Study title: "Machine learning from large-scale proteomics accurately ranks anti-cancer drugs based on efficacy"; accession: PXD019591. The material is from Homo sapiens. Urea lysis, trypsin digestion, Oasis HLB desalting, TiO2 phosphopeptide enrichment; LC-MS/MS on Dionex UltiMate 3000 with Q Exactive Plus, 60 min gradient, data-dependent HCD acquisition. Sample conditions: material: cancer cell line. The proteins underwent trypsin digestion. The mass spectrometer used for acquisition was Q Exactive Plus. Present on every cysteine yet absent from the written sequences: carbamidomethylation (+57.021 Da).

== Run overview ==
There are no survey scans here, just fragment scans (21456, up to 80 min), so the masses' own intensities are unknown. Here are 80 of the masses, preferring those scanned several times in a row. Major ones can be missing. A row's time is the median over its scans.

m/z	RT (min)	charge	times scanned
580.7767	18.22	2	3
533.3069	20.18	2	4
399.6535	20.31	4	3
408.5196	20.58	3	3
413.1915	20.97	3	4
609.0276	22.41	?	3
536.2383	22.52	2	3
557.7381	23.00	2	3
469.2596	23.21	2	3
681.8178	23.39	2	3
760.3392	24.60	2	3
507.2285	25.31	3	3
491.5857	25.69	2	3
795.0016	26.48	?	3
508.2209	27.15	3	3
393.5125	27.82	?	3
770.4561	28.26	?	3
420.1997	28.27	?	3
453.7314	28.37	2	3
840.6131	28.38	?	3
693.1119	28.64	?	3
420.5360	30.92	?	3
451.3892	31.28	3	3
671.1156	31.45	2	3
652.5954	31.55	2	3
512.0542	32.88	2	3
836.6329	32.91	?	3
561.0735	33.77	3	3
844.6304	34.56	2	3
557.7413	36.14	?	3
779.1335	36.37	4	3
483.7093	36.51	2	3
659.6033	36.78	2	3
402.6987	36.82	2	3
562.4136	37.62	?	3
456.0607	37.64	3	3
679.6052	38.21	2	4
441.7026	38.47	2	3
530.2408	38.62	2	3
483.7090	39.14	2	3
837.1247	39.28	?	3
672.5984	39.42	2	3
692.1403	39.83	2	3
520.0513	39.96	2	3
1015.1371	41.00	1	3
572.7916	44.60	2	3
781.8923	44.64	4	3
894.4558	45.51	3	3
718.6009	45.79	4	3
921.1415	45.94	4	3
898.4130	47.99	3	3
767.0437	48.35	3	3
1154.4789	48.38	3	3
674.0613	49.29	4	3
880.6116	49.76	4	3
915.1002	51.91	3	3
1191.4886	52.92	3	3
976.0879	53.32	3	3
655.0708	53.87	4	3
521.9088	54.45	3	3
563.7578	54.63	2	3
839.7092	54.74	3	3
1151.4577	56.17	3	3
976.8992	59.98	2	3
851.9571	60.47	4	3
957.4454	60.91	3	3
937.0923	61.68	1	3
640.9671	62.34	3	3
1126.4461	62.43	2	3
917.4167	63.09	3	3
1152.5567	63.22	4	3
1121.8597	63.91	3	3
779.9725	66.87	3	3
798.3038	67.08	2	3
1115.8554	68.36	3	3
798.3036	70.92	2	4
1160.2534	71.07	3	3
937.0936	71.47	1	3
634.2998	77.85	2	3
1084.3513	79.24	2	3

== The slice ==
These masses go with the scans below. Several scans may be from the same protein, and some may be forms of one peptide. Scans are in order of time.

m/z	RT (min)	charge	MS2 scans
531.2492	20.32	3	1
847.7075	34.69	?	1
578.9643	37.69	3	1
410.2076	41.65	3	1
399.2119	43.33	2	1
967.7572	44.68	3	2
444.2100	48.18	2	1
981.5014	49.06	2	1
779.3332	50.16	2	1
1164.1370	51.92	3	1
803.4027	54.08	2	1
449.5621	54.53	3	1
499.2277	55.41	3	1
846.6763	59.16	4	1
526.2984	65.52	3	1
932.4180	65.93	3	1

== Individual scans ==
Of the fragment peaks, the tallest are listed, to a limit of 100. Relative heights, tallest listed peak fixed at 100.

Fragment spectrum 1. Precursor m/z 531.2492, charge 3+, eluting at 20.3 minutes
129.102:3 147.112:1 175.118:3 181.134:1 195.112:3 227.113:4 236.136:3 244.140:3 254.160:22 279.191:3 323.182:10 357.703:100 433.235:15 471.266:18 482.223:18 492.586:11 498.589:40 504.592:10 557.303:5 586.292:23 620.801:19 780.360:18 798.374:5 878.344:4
Matched peaks: 175.118 -> y1; 236.136 -> y5^2; 244.140 -> int(SR); 254.160 -> b2; 323.182 -> b3-H3PO4; 357.703 -> y7^2; 471.266 -> y5; 498.589 -> precursor-H3PO4^3; 586.292 -> y12^2; 620.801 -> y13-H3PO4^2; 780.360 -> b8-H3PO4; 878.344 -> b8
ID: RPS(+79.97)PTSGDSRPAAGR - probable
Protein: RNA exonuclease 1 homolog (REXO1, Q8N1G1)

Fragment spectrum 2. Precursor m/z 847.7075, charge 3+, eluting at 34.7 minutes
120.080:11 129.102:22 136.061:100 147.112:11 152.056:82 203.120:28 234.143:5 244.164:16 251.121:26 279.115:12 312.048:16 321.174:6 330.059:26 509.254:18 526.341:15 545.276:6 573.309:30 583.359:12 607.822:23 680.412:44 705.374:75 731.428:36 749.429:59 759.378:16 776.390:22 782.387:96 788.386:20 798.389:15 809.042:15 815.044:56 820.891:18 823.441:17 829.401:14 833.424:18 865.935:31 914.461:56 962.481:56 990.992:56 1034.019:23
Matched peaks: 120.080 -> Imm-F; 129.102 -> y1-H2O; 147.112 -> y1; 234.143 -> y2; 251.121 -> a2; 279.115 -> b2; 321.174 -> y3; 509.254 -> y5; 573.309 -> y11^2; 607.822 -> y12-H3PO4^2; 705.374 -> y7; 798.389 -> y15^2; 815.044 -> precursor-H3PO4^3; 833.424 -> y8
ID: FMEQSRS(+79.97)PSVS(+79.97)PSKQPVSTSSK - possible; or FMEQS(+79.97)RSPSVS(+79.97)PSKQPVSTSSK - unlikely; or FMEQSRSPS(+79.97)VS(+79.97)PSKQPVSTSSK - unlikely
Positional isomers that this scan does not fully resolve.
Protein: Syndetin (VPS50, Q96JG6), if the peptide is right

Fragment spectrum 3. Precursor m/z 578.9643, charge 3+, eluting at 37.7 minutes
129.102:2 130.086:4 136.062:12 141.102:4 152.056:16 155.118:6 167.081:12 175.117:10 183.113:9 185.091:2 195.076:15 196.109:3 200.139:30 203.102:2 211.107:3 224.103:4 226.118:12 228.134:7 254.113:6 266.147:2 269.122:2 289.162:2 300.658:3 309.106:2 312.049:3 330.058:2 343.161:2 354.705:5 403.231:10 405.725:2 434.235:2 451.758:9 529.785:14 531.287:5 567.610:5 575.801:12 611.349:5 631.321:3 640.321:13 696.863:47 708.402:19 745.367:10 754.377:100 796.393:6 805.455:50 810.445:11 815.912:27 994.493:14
Matched peaks: 175.117 -> y1; 200.139 -> a3; 228.134 -> b3; 343.161 -> int(GGLD); 405.725 -> b8^2; 631.321 -> y9-H2O^2; 640.321 -> y9^2; 745.367 -> y11-H2O^2; 754.377 -> y11^2; 810.445 -> b8
ID: LGGLDTRPHY(+79.97)ITRR - possible; or LGGLDT(+79.97)RPHYITRR - unlikely; or LGGLDTRPHYIT(+79.97)RR - unlikely
Positional isomers that this scan does not fully resolve.
Protein: Vacuolar protein sorting-associated protein 52 homolog (VPS52, Q8N1B4), if the peptide is right

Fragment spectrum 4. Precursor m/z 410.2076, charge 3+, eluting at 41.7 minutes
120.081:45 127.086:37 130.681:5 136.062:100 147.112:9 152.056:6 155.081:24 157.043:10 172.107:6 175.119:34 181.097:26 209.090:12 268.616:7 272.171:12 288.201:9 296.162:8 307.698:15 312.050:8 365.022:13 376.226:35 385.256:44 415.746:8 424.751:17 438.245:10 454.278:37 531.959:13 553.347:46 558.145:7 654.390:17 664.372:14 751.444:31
Matched peaks: 127.086 -> a2; 155.081 -> b2; 175.119 -> y1; 288.201 -> y2; 296.162 -> int(PPT); 376.226 -> y7-H3PO4^2; 385.256 -> y3; 424.751 -> y8-H3PO4^2; 454.278 -> y4-H3PO4; 553.347 -> y5-H3PO4; 654.390 -> y6-H3PO4; 751.444 -> y7-H3PO4
ID: GPQPPTVS(+79.97)PIR - confident
Protein: 28S rRNA (cytosine(4447)-C(5))-methyltransferase (NOP2, P46087)

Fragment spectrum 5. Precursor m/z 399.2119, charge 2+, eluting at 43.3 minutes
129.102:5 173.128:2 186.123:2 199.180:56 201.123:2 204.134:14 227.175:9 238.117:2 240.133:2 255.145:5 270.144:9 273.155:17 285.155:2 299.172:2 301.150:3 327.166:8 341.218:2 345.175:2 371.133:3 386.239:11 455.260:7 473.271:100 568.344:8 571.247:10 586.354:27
Matched peaks: 129.102 -> y1-H2O; 173.128 -> int(LS-CO); 186.123 -> y2-H2O; 199.180 -> a2; 201.123 -> int(LS); 204.134 -> y2; 227.175 -> b2; 273.155 -> y3-H3PO4; 371.133 -> y3; 386.239 -> y4-H3PO4; 473.271 -> y5-H3PO4; 571.247 -> y5; 586.354 -> y6-H3PO4
ID: LLSIS(+79.97)GK - likely; or LLSLS(+79.97)GK - unlikely
These differ only by I and L, which have the same mass.
Protein: Nucleophosmin (NPM1, P06748) (or a close relative)

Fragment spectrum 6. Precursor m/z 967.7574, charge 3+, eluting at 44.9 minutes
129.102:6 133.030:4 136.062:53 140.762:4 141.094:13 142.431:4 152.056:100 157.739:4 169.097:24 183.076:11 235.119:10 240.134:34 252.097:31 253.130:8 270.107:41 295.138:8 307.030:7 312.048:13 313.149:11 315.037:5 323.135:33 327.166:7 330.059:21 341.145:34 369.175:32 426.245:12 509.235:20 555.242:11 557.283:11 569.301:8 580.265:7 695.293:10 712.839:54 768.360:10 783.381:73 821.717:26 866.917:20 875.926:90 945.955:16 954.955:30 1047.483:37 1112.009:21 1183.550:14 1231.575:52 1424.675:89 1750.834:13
Matched peaks: 169.097 -> int(AP); 183.076 -> b2-H3PO4; 240.134 -> int(APA); 270.107 -> b3-H3PO4; 327.166 -> int(PTQ); 341.145 -> b4-H3PO4; 369.175 -> int(PAAE); 426.245 -> y4; 509.235 -> b6-H3PO4; 555.242 -> int(PAAEGE); 557.283 -> y5; 580.265 -> b7-H3PO4; 712.839 -> y13^2; 768.360 -> y14-NH3^2; 783.381 -> y7; 866.917 -> y16-H2O^2; 875.926 -> y16^2; 945.955 -> y18-H2O^2; 954.955 -> y18^2; 1183.550 -> y23^2; 1424.675 -> y13; 1750.834 -> y16
ID: (+42.01)-S(+79.97)ASAPAAEGEGTPTQPASEKEPEMPGPR - possible; or (+42.01)-SAS(+79.97)APAAEGEGTPTQPASEKEPEMPGPR - possible
Positional isomers that this scan does not fully resolve.
Protein: Protein DEK (DEK, P35659)

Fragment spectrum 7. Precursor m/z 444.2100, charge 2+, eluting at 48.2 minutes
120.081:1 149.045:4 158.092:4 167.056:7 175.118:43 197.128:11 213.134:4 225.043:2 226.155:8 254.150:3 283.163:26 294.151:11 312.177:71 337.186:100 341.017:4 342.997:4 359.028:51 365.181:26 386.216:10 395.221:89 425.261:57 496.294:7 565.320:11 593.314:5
Matched peaks: 158.092 -> y1-NH3; 175.118 -> y1; 197.128 -> a2; 283.163 -> y5-H3PO4^2; 312.177 -> y2; 365.181 -> b4-H3PO4; 395.221 -> precursor-H3PO4^2; 425.261 -> y3; 496.294 -> y4; 565.320 -> y5-H3PO4
ID: (-17.03)-QLS(+79.97)ALHR - confident
Protein: Large ribosomal subunit protein eL15 (RPL15, P61313)

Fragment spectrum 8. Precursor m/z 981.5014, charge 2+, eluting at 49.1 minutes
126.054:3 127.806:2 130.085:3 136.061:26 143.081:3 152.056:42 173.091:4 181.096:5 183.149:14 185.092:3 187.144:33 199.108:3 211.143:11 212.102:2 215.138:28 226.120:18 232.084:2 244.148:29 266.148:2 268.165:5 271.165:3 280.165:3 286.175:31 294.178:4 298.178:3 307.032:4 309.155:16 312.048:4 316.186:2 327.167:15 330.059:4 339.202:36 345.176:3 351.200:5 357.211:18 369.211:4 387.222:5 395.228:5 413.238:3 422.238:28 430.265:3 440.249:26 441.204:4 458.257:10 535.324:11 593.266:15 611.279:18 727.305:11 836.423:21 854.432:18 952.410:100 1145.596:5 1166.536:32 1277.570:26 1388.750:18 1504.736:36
Matched peaks: 130.085 -> y1-NH3; 143.081 -> int(AA); 173.091 -> int(AT); 181.096 -> int(TP-H2O); 183.149 -> int(PI-CO); 187.144 -> a2; 199.108 -> int(TP); 211.143 -> int(PI); 215.138 -> b2; 226.120 -> int(PQ); 268.165 -> b3-H2O; 286.175 -> b3; 339.202 -> b4-H2O; 357.211 -> b4; 430.265 -> a5; 440.249 -> b5-H2O; 458.257 -> b5; 727.305 -> y6; 854.432 -> y8-H3PO4; 952.410 -> y8; 1166.536 -> y10; 1277.570 -> y11-NH3; 1504.736 -> y13
ID: TIAATPIQTLPQSQST(+79.97)PK - possible; or TIAATPIQTLPQSQS(+79.97)TPK - unlikely; or TIAATPIQTLPQS(+79.97)QSTPK - unlikely
Positional isomers that this scan does not fully resolve.
Protein: POU domain, class 2, transcription factor 1 (POU2F1, P14859)

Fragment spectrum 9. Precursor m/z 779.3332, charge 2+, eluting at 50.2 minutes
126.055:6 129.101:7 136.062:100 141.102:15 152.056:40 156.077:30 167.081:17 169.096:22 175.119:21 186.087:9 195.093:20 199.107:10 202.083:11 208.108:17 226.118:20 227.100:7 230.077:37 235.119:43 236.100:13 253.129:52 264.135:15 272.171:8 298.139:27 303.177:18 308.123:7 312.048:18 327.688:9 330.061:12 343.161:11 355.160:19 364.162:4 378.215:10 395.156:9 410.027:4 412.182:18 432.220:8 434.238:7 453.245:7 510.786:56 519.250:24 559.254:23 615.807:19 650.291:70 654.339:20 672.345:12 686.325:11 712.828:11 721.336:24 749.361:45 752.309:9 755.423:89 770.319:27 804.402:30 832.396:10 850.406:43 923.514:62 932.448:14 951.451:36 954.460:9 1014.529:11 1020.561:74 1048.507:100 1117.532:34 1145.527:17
Matched peaks: 175.119 -> y1; 202.083 -> a2; 230.077 -> b2; 303.177 -> y3; 343.161 -> b3; 412.182 -> b4-H3PO4; 432.220 -> y4; 519.250 -> y5; 615.807 -> y12-H3PO4^2; 650.291 -> y6; 749.361 -> y7; 832.396 -> y8-H2O; 850.406 -> y8; 951.451 -> y9; 1048.507 -> y10; 1117.532 -> y11-H3PO4
ID: NDLS(+79.97)PTTVMSEGAR - confident
Protein: Flavin reductase (NADPH) (BLVRB, P30043)

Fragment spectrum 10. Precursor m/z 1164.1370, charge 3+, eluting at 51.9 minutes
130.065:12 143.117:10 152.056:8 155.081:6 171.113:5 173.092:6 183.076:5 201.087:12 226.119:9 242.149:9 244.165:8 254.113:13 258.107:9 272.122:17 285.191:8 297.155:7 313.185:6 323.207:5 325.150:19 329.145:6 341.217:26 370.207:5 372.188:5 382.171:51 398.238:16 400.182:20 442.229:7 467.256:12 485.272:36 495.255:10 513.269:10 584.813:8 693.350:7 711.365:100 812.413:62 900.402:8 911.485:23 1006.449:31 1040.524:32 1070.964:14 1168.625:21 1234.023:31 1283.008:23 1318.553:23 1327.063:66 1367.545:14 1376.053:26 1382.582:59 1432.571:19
Matched peaks: 155.081 -> int(GP); 171.113 -> y3^2; 173.092 -> a2; 183.076 -> b2-H2O; 201.087 -> b2; 242.149 -> int(IQ); 244.165 -> y2; 254.113 -> b3-H2O; 272.122 -> b3; 313.185 -> int(AAGI); 323.207 -> y3-H2O; 325.150 -> b4-H2O; 341.217 -> y3; 370.207 -> int(AGIQ); 372.188 -> a5; 382.171 -> b5-H2O; 398.238 -> y4; 400.182 -> b5; 467.256 -> y5-H2O; 485.272 -> y5; 495.255 -> b6-H2O; 513.269 -> b6; 584.813 -> y11^2; 693.350 -> y7-H2O; 711.365 -> y7; 812.413 -> y8; 911.485 -> y9; 1006.449 -> y18-H3PO4^2; 1040.524 -> y10; 1070.964 -> y19-H3PO4^2; 1168.625 -> y11
ID: EAAAGIQWS(+79.97)EEET(+79.97)EDEEEEKEVTPESGPPK - confident
Protein: 28S rRNA (cytosine(4447)-C(5))-methyltransferase (NOP2, P46087)

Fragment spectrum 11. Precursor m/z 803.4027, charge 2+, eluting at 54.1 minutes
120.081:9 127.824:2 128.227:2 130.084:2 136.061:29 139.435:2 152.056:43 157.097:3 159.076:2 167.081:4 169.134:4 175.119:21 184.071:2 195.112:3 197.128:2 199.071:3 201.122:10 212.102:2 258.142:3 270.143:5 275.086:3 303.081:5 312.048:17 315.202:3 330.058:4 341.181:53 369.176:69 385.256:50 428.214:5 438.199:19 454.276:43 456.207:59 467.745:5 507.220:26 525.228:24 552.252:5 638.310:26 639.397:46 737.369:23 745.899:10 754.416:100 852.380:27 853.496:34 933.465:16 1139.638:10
Matched peaks: 175.119 -> y1; 199.071 -> b2; 201.122 -> int(LS); 258.142 -> int(SGL); 341.181 -> a4; 369.176 -> b4; 385.256 -> y3; 428.214 -> a5; 438.199 -> b5-H2O; 454.276 -> y4-H3PO4; 456.207 -> b5; 525.228 -> b6-H2O; 552.252 -> y4; 638.310 -> b7-H2O; 639.397 -> y6-H3PO4; 737.369 -> y6; 754.416 -> precursor-H3PO4^2
ID: (-17.03)-QSGLSSLVNGKS(+79.97)PIR - confident
Protein: E3 ubiquitin-protein ligase TRIM33 (TRIM33, Q9UPN9)

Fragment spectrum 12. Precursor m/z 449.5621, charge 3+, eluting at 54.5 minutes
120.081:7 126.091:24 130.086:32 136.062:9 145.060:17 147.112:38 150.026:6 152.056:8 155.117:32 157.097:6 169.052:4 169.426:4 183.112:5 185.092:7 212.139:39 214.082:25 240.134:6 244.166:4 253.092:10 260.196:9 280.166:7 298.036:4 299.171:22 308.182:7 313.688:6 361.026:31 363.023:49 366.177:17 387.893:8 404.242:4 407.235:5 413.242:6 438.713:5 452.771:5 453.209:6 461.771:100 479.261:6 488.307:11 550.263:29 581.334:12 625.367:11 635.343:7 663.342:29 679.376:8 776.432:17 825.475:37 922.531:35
Matched peaks: 130.086 -> y1-NH3; 145.060 -> b2; 147.112 -> y1; 157.097 -> int(PS-CO); 185.092 -> int(PS); 214.082 -> b3-H3PO4; 253.092 -> int(HD); 260.196 -> y2; 366.177 -> int(LHD); 404.242 -> y7-H2O^2; 413.242 -> y7^2; 438.713 -> b9-H3PO4^2; 453.209 -> int(SLHD); 461.771 -> y8^2; 479.261 -> int(LHDI); 488.307 -> y4; 550.263 -> int(PSLHD); 581.334 -> y11-H3PO4^2; 625.367 -> y5; 663.342 -> int(PSLHDI); 825.475 -> y7; 922.531 -> y8
ID: SGS(+79.97)LPSLHDIIK - confident
Protein: SUN domain-containing ossification factor (SUCO, Q9UBS9)

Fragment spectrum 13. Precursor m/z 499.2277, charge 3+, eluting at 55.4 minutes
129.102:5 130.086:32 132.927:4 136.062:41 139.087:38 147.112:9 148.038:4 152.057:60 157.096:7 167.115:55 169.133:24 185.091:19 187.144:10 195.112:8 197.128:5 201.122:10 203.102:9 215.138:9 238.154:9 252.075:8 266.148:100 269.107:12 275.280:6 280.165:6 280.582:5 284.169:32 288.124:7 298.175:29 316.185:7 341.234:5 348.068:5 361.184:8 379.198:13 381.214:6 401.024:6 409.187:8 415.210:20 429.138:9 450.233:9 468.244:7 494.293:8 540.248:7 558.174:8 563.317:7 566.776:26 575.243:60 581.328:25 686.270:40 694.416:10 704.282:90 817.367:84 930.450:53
Matched peaks: 129.102 -> y1-H2O; 130.086 -> y1-NH3; 147.112 -> y1; 169.133 -> int(PV-CO); 185.091 -> int(TT-H2O); 187.144 -> int(TL-CO); 197.128 -> int(PV); 201.122 -> int(VT); 203.102 -> int(TT); 215.138 -> int(TL); 266.148 -> b3-H3PO4; 269.107 -> int(MH); 280.165 -> int(PVT-H2O); 284.169 -> y2; 288.124 -> y4^2; 298.175 -> int(PVT); 316.185 -> int(TTL); 409.187 -> y6^2; 415.210 -> y3; 429.138 -> int(CMH); 468.244 -> b5-H3PO4; 558.174 -> int(ECMH); 566.776 -> y9^2; 575.243 -> y4; 581.328 -> b6-H3PO4; 686.270 -> y5-H2O; 694.416 -> b7-H3PO4; 704.282 -> y5; 817.367 -> y6; 930.450 -> y7
ID: S(+79.97)PVTTLLECMHK - confident
Protein: Double-stranded RNA-specific adenosine deaminase (ADAR, P55265)

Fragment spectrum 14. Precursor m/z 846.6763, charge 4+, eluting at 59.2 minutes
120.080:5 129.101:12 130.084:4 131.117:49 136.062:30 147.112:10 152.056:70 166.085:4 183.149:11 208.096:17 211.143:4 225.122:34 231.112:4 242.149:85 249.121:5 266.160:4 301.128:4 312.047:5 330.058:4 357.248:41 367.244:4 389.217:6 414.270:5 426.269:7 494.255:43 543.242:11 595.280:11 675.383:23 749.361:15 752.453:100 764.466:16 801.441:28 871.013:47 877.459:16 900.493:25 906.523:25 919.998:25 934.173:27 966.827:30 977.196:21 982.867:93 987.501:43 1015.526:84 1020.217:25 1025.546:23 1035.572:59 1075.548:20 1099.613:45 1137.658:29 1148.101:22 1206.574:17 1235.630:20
Matched peaks: 120.080 -> Imm-F; 129.101 -> y1-H2O; 130.084 -> y1-NH3; 147.112 -> y1; 225.122 -> b2-NH3; 242.149 -> b2; 357.248 -> y3; 367.244 -> int(PLR); 389.217 -> b3; 426.269 -> y4-H3PO4; 749.361 -> b19^3; 752.453 -> y13-H3PO4^2; 764.466 -> y7-H3PO4; 801.441 -> y13^2; 919.998 -> y16-H3PO4^2; 1137.658 -> y10-H3PO4; 1235.630 -> y10
ID: IQFTSLYHKEEAPAS(+79.97)PLRPLYPQIS(+79.97)PLK - probable
Protein: Forkhead box protein K1 (FOXK1, P85037)

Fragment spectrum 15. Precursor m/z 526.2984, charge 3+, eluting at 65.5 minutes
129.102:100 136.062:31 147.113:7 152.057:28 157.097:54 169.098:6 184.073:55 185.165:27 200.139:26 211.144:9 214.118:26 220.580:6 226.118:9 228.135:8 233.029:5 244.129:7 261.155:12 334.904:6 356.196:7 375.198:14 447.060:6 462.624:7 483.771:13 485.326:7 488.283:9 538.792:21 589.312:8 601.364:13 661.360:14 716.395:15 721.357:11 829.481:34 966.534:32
Matched peaks: 129.102 -> y1-H2O; 147.113 -> y1; 244.129 -> y2-NH3; 261.155 -> y2; 375.198 -> y3; 488.283 -> y4; 601.364 -> y5
ID: KSSLM(+15.99)VARSILNNK - probable
Protein: A-kinase anchor protein 8-like (AKAP8L, Q9ULX6)

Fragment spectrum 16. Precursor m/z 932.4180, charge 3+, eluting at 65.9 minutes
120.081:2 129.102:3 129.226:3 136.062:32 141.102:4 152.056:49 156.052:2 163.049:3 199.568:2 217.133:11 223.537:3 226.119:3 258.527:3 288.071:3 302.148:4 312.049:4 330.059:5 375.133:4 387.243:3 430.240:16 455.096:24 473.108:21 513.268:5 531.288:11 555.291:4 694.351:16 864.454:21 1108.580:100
Matched peaks: 120.081 -> Imm-F; 302.148 -> int(PFG); 430.240 -> y4; 513.268 -> b6-H3PO4; 531.288 -> y5; 694.351 -> y6; 864.454 -> y8; 1108.580 -> y10
ID: S(+79.97)VSSVAGMGM(+15.99)DPSTAGGVPFGLYTPASR - unlikely; or S(+79.97)VSSVAGM(+15.99)GMDPSTAGGVPFGLYTPASR - unlikely; or SVSS(+79.97)VAGM(+15.99)GMDPSTAGGVPFGLYTPASR - unlikely; or SVS(+79.97)SVAGM(+15.99)GMDPSTAGGVPFGLYTPASR - unlikely
Positional isomers that this scan does not fully resolve.
Protein: E3 ubiquitin-protein ligase ZNRF1 (ZNRF1, Q8ND25), if the peptide is right

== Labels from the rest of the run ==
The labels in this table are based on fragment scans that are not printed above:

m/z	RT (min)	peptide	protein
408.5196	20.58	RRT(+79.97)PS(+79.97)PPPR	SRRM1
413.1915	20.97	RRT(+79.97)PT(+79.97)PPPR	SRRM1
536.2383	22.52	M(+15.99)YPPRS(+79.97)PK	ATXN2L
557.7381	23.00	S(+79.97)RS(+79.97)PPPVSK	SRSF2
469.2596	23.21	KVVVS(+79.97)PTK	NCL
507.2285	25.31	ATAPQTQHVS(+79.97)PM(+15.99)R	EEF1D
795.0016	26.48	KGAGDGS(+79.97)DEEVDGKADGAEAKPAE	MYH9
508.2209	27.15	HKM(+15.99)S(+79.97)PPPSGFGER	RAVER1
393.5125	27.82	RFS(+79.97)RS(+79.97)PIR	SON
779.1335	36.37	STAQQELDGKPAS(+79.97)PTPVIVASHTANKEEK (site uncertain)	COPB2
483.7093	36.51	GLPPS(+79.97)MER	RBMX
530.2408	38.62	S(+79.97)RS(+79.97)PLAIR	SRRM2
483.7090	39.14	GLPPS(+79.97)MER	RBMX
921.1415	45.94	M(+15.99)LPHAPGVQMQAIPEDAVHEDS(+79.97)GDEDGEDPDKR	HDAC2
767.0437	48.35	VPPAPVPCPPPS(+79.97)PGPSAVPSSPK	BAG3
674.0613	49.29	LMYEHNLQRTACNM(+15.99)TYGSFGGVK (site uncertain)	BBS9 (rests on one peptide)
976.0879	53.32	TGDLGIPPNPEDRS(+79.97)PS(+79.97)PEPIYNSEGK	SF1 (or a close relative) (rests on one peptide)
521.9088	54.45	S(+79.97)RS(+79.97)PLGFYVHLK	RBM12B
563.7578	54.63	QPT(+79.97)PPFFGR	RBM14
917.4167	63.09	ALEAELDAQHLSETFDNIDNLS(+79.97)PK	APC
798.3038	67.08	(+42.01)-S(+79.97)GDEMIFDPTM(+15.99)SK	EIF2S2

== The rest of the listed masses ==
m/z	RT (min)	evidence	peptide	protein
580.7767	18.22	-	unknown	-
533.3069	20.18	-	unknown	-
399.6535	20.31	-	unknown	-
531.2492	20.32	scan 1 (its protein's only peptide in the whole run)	RPS(+79.97)PTSGDSRPAAGR	REXO1 (rests on one peptide)
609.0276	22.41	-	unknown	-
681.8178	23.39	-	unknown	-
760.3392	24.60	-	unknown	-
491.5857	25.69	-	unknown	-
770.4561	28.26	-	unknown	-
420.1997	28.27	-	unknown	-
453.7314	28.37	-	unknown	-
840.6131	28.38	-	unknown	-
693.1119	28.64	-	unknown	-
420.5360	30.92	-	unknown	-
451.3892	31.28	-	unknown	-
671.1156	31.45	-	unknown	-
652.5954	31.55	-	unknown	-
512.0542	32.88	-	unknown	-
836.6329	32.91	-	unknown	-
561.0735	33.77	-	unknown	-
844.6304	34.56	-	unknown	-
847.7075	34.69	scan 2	FMEQSRS(+79.97)PSVS(+79.97)PSKQPVSTSSK (uncertain)	VPS50, if the peptide is right
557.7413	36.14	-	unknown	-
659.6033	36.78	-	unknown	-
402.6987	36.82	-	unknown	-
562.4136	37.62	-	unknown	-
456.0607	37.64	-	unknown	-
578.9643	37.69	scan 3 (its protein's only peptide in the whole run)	LGGLDTRPHY(+79.97)ITRR (uncertain)	VPS52, if the peptide is right (rests on one peptide)
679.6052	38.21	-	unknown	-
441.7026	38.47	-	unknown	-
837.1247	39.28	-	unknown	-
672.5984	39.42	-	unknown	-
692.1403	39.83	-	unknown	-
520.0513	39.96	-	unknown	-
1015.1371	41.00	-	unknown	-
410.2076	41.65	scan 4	GPQPPTVS(+79.97)PIR	NOP2
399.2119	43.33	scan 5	LLSIS(+79.97)GK (I or L uncertain)	NPM1 (or a close relative)
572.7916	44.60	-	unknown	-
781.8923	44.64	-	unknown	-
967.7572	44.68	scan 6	(+42.01)-S(+79.97)ASAPAAEGEGTPTQPASEKEPEMPGPR (site uncertain)	DEK
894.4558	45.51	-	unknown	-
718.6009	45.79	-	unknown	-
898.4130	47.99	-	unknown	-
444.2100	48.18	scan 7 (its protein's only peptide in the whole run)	(-17.03)-QLS(+79.97)ALHR	RPL15 (rests on one peptide)
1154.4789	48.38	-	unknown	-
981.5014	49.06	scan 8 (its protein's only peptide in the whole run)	TIAATPIQTLPQSQST(+79.97)PK (site uncertain)	POU2F1 (rests on one peptide)
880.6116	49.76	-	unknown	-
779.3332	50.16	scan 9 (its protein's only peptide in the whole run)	NDLS(+79.97)PTTVMSEGAR	BLVRB (rests on one peptide)
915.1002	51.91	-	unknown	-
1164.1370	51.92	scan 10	EAAAGIQWS(+79.97)EEET(+79.97)EDEEEEKEVTPESGPPK	NOP2
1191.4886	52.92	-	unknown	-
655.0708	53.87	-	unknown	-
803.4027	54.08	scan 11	(-17.03)-QSGLSSLVNGKS(+79.97)PIR	TRIM33
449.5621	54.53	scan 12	SGS(+79.97)LPSLHDIIK	SUCO
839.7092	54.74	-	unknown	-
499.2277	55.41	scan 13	S(+79.97)PVTTLLECMHK	ADAR
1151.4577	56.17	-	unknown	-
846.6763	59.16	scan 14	IQFTSLYHKEEAPAS(+79.97)PLRPLYPQIS(+79.97)PLK	FOXK1
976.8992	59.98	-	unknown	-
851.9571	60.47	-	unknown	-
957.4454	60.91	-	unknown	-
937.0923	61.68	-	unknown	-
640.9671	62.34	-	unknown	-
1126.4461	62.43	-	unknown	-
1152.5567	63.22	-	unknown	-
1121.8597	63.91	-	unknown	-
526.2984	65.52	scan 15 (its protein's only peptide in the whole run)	KSSLM(+15.99)VARSILNNK	AKAP8L (rests on one peptide)
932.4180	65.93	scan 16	S(+79.97)VSSVAGMGM(+15.99)DPSTAGGVPFGLYTPASR (only a guess)	ZNRF1, if the peptide is right
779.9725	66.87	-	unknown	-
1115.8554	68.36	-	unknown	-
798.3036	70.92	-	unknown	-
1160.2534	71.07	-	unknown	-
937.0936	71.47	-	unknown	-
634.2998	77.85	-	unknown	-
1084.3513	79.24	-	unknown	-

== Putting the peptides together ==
- Scans 4 and 10: 2 peptides of 28S rRNA (cytosine(4447)-C(5))-methyltransferase (NOP2, P46087). These scans cover residues 173-202 and 779-789 of its 812 residues.